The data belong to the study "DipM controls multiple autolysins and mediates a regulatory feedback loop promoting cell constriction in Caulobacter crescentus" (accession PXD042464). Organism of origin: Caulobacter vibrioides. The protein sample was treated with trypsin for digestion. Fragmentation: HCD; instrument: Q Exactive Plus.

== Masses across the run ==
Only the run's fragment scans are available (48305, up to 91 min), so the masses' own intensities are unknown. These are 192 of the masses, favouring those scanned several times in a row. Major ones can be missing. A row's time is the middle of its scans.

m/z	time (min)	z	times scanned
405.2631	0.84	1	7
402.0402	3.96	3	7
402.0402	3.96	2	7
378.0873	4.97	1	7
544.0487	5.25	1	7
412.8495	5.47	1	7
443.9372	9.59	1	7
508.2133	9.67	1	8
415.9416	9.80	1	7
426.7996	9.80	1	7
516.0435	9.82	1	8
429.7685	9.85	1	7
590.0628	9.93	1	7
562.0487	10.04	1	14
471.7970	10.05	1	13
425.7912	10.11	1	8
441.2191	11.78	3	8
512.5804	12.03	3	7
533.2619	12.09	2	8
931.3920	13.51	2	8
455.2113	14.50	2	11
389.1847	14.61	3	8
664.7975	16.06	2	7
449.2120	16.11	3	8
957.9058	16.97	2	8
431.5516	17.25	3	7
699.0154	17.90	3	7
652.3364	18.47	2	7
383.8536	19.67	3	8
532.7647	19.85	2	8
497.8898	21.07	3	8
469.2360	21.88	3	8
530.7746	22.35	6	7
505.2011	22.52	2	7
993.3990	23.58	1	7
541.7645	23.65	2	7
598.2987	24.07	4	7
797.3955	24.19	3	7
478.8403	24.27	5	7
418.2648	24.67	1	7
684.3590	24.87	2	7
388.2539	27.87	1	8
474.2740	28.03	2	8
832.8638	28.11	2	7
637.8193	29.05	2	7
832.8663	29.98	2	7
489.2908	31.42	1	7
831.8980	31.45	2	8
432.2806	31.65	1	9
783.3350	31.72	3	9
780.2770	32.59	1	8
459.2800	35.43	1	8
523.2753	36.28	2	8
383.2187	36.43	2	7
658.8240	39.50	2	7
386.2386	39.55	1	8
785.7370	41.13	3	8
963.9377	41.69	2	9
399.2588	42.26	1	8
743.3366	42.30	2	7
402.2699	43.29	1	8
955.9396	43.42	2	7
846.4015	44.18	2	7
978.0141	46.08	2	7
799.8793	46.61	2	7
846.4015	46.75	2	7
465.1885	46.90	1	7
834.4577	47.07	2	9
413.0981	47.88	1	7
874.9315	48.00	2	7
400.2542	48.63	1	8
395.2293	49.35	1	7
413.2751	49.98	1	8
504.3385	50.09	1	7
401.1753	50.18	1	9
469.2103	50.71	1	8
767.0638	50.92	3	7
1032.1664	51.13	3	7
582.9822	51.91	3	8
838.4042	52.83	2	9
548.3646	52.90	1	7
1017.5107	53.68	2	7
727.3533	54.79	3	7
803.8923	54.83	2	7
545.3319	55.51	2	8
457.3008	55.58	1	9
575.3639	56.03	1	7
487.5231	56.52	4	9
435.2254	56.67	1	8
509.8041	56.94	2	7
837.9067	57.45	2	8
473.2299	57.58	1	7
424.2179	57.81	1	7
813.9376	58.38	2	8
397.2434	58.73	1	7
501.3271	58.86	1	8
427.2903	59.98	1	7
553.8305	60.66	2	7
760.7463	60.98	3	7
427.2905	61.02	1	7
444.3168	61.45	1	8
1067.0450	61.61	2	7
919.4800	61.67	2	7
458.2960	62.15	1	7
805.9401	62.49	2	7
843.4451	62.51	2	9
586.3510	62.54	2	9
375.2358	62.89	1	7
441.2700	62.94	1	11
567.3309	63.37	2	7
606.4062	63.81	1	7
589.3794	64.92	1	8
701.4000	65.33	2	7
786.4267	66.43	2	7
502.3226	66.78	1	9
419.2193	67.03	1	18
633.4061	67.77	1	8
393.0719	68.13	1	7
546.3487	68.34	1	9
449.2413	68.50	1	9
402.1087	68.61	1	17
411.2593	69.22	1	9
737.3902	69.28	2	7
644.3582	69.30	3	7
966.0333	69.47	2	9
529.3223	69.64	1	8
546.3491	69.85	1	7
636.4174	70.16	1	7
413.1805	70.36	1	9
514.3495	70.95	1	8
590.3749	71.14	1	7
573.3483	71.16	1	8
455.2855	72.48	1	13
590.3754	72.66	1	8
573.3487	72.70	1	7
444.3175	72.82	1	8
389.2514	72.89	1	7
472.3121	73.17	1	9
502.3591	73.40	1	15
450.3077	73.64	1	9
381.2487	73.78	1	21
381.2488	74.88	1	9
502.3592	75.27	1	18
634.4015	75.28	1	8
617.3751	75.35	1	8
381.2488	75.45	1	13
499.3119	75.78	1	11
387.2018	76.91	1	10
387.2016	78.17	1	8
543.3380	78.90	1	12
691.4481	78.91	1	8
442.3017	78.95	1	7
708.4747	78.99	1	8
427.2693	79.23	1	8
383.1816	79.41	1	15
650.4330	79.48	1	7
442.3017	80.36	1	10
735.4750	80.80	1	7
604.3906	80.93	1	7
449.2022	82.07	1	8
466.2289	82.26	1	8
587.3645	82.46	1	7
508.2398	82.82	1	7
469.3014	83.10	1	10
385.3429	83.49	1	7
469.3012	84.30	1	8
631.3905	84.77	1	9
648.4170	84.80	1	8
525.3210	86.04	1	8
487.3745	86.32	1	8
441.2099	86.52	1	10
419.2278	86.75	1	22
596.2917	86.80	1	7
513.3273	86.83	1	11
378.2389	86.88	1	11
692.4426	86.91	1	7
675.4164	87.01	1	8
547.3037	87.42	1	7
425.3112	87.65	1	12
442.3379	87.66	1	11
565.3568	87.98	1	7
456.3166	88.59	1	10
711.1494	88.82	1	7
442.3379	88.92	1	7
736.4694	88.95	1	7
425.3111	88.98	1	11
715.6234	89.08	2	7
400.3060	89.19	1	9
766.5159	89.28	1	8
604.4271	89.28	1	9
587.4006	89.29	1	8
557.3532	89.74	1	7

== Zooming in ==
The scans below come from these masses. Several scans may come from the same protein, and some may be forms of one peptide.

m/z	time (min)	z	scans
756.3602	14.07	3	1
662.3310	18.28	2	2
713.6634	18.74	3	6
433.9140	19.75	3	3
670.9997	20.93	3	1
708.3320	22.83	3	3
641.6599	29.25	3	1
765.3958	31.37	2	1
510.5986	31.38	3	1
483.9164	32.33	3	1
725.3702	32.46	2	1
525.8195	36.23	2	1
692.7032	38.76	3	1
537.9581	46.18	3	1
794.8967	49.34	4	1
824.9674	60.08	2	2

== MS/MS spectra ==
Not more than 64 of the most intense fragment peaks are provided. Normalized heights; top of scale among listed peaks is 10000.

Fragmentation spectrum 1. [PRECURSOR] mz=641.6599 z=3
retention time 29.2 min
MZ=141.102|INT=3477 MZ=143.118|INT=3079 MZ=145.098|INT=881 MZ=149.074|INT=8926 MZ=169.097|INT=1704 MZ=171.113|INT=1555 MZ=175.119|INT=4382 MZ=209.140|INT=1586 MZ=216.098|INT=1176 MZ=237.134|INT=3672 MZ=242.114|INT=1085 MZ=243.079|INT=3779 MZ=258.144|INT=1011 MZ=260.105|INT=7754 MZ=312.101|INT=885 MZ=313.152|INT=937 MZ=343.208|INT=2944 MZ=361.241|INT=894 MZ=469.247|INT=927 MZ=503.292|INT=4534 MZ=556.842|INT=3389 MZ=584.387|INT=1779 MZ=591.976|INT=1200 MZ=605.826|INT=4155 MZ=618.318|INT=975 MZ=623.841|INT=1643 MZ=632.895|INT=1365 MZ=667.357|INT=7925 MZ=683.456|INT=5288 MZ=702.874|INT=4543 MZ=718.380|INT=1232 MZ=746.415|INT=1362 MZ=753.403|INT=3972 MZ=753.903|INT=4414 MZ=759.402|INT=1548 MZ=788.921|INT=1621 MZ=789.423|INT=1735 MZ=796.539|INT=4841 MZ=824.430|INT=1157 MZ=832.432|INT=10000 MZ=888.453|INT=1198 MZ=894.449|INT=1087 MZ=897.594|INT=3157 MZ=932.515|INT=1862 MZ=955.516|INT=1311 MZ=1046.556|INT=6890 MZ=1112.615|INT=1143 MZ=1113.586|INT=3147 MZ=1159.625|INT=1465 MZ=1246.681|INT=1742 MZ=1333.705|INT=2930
Interpretation: MQSATASSLNSVKDSLQR
Posterior probability: 99%
Source protein: Flagellin FljL (fljL, P18914)
Peak assignments: y1 175.12, int. QS 216.10, b2-NH3 243.08, b2 260.11, y4 503.29, y5 618.32, y11²⁺ 623.84, y12²⁺ 667.36, y13²⁺ 702.87, y6 746.42, y14²⁺ 753.40, y14²⁺+i 753.90, y15²⁺ 788.92, y15²⁺+i 789.42, y16²⁺ 832.43, y8 932.52, y9 1046.56, y11 1246.68, y12 1333.71

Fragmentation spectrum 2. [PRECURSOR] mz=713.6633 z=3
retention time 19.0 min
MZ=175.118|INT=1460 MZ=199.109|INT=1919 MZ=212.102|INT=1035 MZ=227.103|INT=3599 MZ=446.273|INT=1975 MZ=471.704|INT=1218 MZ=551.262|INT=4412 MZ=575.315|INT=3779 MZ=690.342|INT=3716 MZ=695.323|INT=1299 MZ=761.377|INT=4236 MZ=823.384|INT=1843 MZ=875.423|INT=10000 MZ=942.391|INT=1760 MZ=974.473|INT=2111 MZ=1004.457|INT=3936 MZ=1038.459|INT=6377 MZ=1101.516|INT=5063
Interpretation: YREVM(+15.99)GATNPENADEGTIR
Posterior probability: 99%
Source protein: Nucleoside diphosphate kinase (ndk, B8GW43)
Peak assignments: y1 175.12, int. PE-CO 199.11, int. NP 212.10, int. PE 227.10, y4 446.27, y10²⁺ 551.26, y5 575.32, y6 690.34, b5 695.32, y7 761.38, b7 823.38, y8 875.42, b9-CH4SO 974.47, y9 1004.46, b9 1038.46, y10 1101.52

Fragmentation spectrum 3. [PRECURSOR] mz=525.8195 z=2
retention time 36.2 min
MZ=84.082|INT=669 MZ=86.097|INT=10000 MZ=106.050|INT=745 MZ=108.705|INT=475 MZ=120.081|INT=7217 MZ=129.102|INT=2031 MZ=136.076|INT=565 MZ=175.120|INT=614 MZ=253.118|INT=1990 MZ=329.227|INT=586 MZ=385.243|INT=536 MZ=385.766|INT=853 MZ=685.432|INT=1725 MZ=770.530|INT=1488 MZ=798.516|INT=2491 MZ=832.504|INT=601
Interpretation: RKLSSILFS
Posterior probability: 90%
Source protein: Thioredoxin (CCNA_00109, A0A0H3C5Z7)
Peak assignments: imm(K-NH3) 84.08, imm(L/I) 86.10, y1 106.05, imm(F) 120.08, y2 253.12, b6 685.43, a7 770.53, b7 798.52

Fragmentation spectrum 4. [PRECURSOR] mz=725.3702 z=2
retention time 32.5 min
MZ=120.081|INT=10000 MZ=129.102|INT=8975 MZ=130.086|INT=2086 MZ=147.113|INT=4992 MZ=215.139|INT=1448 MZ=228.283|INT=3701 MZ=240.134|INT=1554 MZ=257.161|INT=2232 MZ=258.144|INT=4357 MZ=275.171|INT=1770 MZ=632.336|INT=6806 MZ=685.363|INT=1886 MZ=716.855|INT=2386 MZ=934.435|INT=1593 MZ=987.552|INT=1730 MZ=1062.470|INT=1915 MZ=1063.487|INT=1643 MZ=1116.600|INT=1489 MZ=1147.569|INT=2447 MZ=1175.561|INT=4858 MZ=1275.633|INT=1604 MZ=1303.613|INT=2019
Interpretation: ADFESLRDQLQK
Posterior probability: 99%
Source protein: Flagellin FljL (fljL, P18914)
Peak assignments: imm(F) 120.08, y1-H2O 129.10, y1-NH3 130.09, y1 147.11, y2-H2O 257.16, y2-NH3 258.14, y2 275.17, y10²⁺ 632.34, prec-NH3²⁺ 716.86, b8 934.44, y8 987.55, b9 1062.47, y9 1116.60, a10 1147.57, b10 1175.56, a11 1275.63, b11 1303.61

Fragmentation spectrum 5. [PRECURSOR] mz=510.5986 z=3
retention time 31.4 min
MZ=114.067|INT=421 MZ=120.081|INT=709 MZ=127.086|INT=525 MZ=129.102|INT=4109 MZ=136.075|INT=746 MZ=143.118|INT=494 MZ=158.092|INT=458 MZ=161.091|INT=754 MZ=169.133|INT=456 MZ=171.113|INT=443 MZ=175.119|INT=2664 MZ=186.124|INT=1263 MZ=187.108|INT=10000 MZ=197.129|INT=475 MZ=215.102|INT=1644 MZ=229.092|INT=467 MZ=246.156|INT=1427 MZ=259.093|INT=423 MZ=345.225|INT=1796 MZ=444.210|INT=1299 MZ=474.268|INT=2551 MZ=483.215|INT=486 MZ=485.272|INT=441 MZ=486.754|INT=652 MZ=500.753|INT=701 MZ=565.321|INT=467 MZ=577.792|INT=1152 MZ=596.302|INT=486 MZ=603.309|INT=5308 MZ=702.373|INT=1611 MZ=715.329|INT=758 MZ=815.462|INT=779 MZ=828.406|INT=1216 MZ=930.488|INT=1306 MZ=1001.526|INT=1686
Interpretation: DVEGKADLVEEVAR
Posterior probability: 99%
Source protein: Phenylalanine--tRNA ligase beta subunit (pheT, Q9A9E5)
Peak assignments: int. VA-CO 143.12, y1-NH3 158.09, int. VA 171.11, y1 175.12, int. GK 186.12, a2 187.11, b2 215.10, y2 246.16, int. EE 259.09, y3 345.23, y4 474.27, y5 603.31, y6 702.37, b7 715.33, y7 815.46, b8 828.41, y8 930.49, y9 1001.53

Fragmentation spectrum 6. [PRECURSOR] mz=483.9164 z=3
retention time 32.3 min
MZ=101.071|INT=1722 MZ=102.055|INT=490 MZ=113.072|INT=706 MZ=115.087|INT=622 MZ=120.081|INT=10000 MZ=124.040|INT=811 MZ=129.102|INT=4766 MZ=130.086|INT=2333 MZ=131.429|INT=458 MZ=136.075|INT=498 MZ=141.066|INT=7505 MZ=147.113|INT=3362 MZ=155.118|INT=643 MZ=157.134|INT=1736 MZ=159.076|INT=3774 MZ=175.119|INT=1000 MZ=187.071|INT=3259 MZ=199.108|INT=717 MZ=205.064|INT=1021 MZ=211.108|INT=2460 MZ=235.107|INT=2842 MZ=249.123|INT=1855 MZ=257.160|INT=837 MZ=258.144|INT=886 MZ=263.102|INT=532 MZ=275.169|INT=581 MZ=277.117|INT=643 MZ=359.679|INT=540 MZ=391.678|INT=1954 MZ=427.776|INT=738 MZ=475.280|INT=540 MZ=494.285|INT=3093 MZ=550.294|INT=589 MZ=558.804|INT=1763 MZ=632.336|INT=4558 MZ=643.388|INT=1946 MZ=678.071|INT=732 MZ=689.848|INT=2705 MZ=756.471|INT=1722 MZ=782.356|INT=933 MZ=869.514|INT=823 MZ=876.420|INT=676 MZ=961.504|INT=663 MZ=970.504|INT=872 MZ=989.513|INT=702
Same neutral mass as scan 4, at another charge and at about the same time. The peaks in common include that scan's y1, y2 and y10²⁺.
Interpretation: ADFESLRDQLQK
Posterior probability: 99%
Source protein: Flagellin FljL (fljL, P18914)
Peak assignments: imm(Q) 101.07, imm(E) 102.06, imm(F) 120.08, y1-H2O 129.10, y1-NH3 130.09, y1 147.11, a2 159.08, b2 187.07, int. DF-CO 235.11, int. FE-CO 249.12, y2-H2O 257.16, y2-NH3 258.14, int. DF 263.10, y2 275.17, int. FE 277.12, y8²⁺ 494.29, y9-NH3²⁺ 550.29, y9²⁺ 558.80, y10²⁺ 632.34, y11²⁺ 689.85

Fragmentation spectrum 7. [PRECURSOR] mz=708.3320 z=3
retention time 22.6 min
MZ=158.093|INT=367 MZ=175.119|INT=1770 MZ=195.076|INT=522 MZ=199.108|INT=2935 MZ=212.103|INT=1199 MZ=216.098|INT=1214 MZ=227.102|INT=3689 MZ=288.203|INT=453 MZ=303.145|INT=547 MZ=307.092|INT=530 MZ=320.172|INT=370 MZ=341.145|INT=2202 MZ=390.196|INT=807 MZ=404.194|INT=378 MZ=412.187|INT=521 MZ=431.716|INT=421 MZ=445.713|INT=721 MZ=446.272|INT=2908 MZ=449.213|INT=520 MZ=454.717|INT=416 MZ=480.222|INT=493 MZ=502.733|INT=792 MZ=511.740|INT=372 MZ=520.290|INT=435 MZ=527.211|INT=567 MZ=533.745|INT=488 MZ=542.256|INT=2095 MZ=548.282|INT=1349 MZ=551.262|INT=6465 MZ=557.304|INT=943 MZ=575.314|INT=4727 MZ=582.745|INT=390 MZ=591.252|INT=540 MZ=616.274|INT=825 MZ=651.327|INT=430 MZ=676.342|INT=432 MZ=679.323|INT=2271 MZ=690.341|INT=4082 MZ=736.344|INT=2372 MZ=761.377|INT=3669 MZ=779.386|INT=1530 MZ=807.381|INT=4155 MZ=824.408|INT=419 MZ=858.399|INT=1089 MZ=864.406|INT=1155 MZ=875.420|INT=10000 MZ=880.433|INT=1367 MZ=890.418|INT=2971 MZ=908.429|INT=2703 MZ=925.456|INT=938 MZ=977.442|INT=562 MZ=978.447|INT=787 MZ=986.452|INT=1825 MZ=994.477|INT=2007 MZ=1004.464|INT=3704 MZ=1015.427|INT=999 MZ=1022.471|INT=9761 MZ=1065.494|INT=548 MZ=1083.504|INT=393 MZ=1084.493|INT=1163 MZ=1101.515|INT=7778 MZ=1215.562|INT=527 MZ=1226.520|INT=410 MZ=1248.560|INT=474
Against scan 2, this peptide measures about 15.99 Da lighter. The peaks in common include scan 2's y4, y5, y6, y7, y8, y9, y10 and y10²⁺. Shifted by that mass: that scan's b5 to 679.32, b7 to 807.38, b9 to 1022.47.
Interpretation: YREVMGATNPENADEGTIR
Posterior probability: 99%
Source protein: Nucleoside diphosphate kinase (ndk, B8GW43)
Peak assignments: y1-NH3 158.09, y1 175.12, int. PE-CO 199.11, int. NP 212.10, int. TN 216.10, int. PE 227.10, y2 288.20, b2-NH3 303.15, b2 320.17, int. NPE 341.15, b7²⁺ 404.19, b8-H2O²⁺ 445.71, y4 446.27, b3 449.21, b8²⁺ 454.72, y9²⁺ 502.73, b9²⁺ 511.74, a4 520.29, int. PENAD 527.21, y10-H2O²⁺ 542.26, b4 548.28, y10²⁺ 551.26, y5-H2O 557.30, y5 575.31, b11-NH3²⁺ 616.27, a5 651.33, b5 679.32, y6 690.34, b6 736.34, y7 761.38, a7 779.39, b7 807.38, y8-NH3 858.40, y8 875.42, a8 880.43, b8-H2O 890.42, b8 908.43, y9-H2O 986.45, a9 994.48, y9 1004.46, b9 1022.47, y10-H2O 1083.50, y10-NH3 1084.49, y10 1101.52, y11 1215.56, b11 1248.56

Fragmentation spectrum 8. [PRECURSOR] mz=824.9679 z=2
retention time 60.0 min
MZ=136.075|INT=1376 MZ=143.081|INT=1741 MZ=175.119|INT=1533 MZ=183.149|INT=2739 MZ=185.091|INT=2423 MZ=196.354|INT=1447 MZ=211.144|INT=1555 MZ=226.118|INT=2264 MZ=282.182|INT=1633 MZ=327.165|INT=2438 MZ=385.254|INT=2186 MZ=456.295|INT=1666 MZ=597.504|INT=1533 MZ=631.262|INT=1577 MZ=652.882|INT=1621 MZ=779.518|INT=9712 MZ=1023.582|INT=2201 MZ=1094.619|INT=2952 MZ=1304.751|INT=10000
Interpretation: AATTPLAEDPLLAPLR
Posterior probability: 99%
Source protein: Conserved hypothetical cytosolic protein (CCNA_01109, A0A0H3C8N6)
Peak assignments: b2 143.08, y1 175.12, int. PL-CO 183.15, int. PL 211.14, b3-H2O 226.12, int. PLA 282.18, b4-H2O 327.17, y3 385.25, y4 456.30, y12²⁺ 652.88, y7 779.52, y9 1023.58, y10 1094.62, y12 1304.75

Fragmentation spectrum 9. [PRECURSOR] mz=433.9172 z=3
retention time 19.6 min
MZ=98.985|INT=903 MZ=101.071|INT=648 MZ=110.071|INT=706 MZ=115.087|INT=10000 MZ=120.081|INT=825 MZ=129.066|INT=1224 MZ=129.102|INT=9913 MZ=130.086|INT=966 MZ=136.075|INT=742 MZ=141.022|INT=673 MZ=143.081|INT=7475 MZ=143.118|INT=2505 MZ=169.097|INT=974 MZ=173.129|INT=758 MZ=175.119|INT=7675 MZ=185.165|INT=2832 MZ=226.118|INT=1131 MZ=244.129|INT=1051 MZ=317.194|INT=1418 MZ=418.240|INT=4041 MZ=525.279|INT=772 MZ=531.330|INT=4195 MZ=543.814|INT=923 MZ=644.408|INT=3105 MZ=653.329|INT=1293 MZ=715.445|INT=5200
Interpretation: AAAGADKALITAAR
Posterior probability: 99%
Source protein: Phenylalanine--tRNA ligase beta subunit (pheT, Q9A9E5)
Peak assignments: int. AG-CO 101.07, a2 115.09, int. AG 129.07, b2 143.08, y1 175.12, int. DK 244.13, y3 317.19, y4 418.24, y5 531.33, y11²⁺ 543.81, y6 644.41, y7 715.45

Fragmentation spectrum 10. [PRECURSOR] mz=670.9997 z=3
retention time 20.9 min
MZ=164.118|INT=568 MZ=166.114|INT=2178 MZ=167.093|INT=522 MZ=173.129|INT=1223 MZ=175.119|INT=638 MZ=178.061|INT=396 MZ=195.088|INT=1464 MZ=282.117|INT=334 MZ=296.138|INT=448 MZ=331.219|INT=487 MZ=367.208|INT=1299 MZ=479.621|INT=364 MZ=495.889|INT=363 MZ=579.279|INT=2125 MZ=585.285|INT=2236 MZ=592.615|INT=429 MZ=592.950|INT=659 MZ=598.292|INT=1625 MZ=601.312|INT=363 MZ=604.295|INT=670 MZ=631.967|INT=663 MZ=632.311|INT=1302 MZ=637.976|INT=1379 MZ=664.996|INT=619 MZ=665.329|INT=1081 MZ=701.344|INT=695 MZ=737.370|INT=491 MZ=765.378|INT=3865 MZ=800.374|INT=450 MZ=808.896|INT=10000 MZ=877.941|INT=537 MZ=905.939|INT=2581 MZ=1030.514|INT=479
Interpretation: VTGHSGAAEAVEAEELERR
Posterior probability: 90%
Source protein: Ferrous iron transport protein A (CCNA_00748, A0A0H3C4I3)
Peak assignments: y2²⁺ 166.11, int. GH-CO 167.09, a2 173.13, y1 175.12, int. GH 195.09, int. GHS 282.12, int. TGH 296.14, y2 331.22, y16³⁺ 585.29, y10²⁺ 601.31, y17³⁺ 604.30, y18³⁺ 637.98, prec-H2O³⁺ 665.00, prec-NH3³⁺ 665.33, y12²⁺ 701.34, y14²⁺ 765.38, y15-NH3²⁺ 800.37, y15²⁺ 808.90, y17²⁺ 905.94

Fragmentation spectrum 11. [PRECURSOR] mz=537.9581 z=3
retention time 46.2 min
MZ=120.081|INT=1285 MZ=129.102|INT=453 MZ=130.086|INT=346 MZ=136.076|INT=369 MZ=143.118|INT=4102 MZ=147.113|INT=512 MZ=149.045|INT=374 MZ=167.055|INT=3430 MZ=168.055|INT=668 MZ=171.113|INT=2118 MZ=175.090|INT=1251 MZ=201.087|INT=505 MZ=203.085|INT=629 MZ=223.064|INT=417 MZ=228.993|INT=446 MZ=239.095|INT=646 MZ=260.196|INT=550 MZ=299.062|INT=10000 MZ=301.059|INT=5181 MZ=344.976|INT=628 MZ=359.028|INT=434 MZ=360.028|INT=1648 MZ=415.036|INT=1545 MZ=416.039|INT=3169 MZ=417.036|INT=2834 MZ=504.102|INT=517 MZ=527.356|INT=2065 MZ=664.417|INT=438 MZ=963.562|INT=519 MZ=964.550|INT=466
Interpretation: AVMAEFGEIHPAVLK
Posterior probability: 90%
Source protein: Phenylalanine--tRNA ligase beta subunit (pheT, Q9A9E5)
Peak assignments: imm(F) 120.08, y1-H2O 129.10, y1-NH3 130.09, a2 143.12, y1 147.11, b2 171.11, y2 260.20, y5 527.36, y6 664.42, y9 963.56

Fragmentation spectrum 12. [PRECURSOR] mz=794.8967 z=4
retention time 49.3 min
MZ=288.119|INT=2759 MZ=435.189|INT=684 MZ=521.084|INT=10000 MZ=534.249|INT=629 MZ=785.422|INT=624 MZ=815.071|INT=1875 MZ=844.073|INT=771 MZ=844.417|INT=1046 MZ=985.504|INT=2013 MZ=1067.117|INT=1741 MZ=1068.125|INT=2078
Interpretation: SEAFVLSPDFNPAETSSGVRPLATADRGER
Posterior probability: 60%
Source protein: Ferrous iron transport protein A (CCNA_00748, A0A0H3C4I3), if the peptide is right
Peak assignments: b3 288.12, b4 435.19, b5 534.25, y23³⁺ 815.07, y24³⁺ 844.07, y19²⁺ 985.50

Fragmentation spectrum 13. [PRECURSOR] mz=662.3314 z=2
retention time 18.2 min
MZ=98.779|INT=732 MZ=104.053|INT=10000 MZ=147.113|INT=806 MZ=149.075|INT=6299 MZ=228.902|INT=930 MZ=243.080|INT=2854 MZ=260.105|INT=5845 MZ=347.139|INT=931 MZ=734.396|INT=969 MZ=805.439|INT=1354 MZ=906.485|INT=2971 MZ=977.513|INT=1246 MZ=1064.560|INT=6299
Interpretation: MQSATASSLNSVK
Posterior probability: 99%
Source protein: Flagellin FljL (fljL, P18914)
Peak assignments: imm(M) 104.05, y1 147.11, b2-NH3 243.08, b2 260.11, b3 347.14, y7 734.40, y8 805.44, y9 906.49, y10 977.51, y11 1064.56

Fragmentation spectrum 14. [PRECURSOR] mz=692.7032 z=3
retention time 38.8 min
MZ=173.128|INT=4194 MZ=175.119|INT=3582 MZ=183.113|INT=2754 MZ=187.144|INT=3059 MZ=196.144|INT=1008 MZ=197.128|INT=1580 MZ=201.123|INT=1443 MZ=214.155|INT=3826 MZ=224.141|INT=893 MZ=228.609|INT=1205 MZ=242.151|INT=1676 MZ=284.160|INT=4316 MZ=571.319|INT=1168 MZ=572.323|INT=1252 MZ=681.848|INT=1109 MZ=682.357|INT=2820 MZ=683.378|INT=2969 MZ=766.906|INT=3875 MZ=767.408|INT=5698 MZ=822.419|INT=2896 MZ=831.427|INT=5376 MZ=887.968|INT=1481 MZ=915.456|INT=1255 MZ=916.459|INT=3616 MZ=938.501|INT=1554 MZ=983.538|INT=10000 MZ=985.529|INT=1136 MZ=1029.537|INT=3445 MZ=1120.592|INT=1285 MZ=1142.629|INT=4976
Interpretation: VTTIEGLGGQHPVQQAWVR
Posterior probability: 90%
Source protein: Aerobic-type carbon monoxide dehydrogenase, small subunit CoxS (CCNA_00022, A0A0H3C536)
Peak assignments: a2 173.13, y1 175.12, b2-H2O 183.11, int. PV 197.13, b2 201.12, b3-H2O 284.16, y12²⁺ 681.85, y14²⁺ 766.91, y14²⁺+i 767.41, y15-H2O²⁺ 822.42, y15²⁺ 831.43, y16²⁺ 887.97, y17²⁺ 938.50, y8 983.54, y9 1120.59

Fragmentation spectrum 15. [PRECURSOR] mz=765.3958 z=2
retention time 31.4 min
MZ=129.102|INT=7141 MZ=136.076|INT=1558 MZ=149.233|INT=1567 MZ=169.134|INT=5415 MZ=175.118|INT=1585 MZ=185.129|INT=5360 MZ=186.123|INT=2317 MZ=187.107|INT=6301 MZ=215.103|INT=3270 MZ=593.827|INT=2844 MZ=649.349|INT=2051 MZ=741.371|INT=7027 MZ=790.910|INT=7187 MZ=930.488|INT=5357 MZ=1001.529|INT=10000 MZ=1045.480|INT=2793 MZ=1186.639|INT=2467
Same neutral mass as scan 5, at another charge and at about the same time. Shared peaks include scan 5's b2, y1, y8 and y9.
Interpretation: DVEGKADLVEEVAR
Posterior probability: 90%
Source protein: Phenylalanine--tRNA ligase beta subunit (pheT, Q9A9E5)
Peak assignments: y1 175.12, int. GK 186.12, a2 187.11, b2 215.10, y11²⁺ 593.83, y12-H2O²⁺ 649.35, y8 930.49, y9 1001.53, y11 1186.64

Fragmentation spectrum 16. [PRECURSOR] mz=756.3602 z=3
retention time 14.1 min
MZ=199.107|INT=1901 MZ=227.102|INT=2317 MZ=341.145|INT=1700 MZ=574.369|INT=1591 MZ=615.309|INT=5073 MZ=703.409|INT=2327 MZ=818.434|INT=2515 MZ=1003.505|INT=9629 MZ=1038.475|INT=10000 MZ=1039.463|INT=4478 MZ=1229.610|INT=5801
Relative to scan 2, this peptide measures about 128.09 Da heavier. Shared peaks include scan 2's b9. Shifted by that mass: scan 2's y4 to 574.37 (y5 here), y5 to 703.41 (y6 here), y6 to 818.43 (y7 here), y8 to 1003.51 (y9 here), y10 to 1229.61 (y11 here).
Interpretation: YREVM(+15.99)GATNPENADEGTIRK
Posterior probability: 90%
Source protein: Nucleoside diphosphate kinase (ndk, B8GW43)
Peak assignments: int. PE-CO 199.11, int. PE 227.10, int. NPE 341.15, y5 574.37, y11²⁺ 615.31, y6 703.41, y7 818.43, y9 1003.51, b9 1038.48, y11 1229.61

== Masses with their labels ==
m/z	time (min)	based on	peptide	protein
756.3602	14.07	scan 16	YREVM(+15.99)GATNPENADEGTIRK	ndk
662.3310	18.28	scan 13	MQSATASSLNSVK	fljL
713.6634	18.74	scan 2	YREVM(+15.99)GATNPENADEGTIR	ndk
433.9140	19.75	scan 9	AAAGADKALITAAR	pheT
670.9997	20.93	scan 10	VTGHSGAAEAVEAEELERR	Ferrous iron transport protein A (A0A0H3C4I3)
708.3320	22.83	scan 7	YREVMGATNPENADEGTIR	ndk
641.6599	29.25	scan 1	MQSATASSLNSVKDSLQR	fljL
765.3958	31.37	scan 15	DVEGKADLVEEVAR	pheT
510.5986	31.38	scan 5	DVEGKADLVEEVAR	pheT
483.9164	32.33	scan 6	ADFESLRDQLQK	fljL
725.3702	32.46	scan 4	ADFESLRDQLQK	fljL
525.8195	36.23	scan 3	RKLSSILFS	Thioredoxin (A0A0H3C5Z7)
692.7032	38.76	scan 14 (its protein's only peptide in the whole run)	VTTIEGLGGQHPVQQAWVR	Aerobic-type carbon monoxide dehydrogenase, small subunit CoxS (A0A0H3C536) (rests on one peptide)
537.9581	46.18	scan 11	AVMAEFGEIHPAVLK	pheT
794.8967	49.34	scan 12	SEAFVLSPDFNPAETSSGVRPLATADRGER (uncertain)	Ferrous iron transport protein A (A0A0H3C4I3), if the peptide is right
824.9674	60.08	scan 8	AATTPLAEDPLLAPLR	Conserved hypothetical cytosolic protein (A0A0H3C8N6)

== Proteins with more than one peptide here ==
- Scans 1, 4, 6 and 13: 3 peptides of Flagellin FljL (fljL, P18914). These scans cover residues 53-70 and 114-125 of its 273 residues.
- Scans 2, 7 and 16: 2 peptides of Nucleoside diphosphate kinase (ndk, B8GW43). These scans cover residues 85-104 of its 139 residues.
- Scans 5, 9, 11 and 15: 3 peptides of Phenylalanine--tRNA ligase beta subunit (pheT, Q9A9E5). These scans cover residues 455-468, 657-671 and 731-744 of its 799 residues.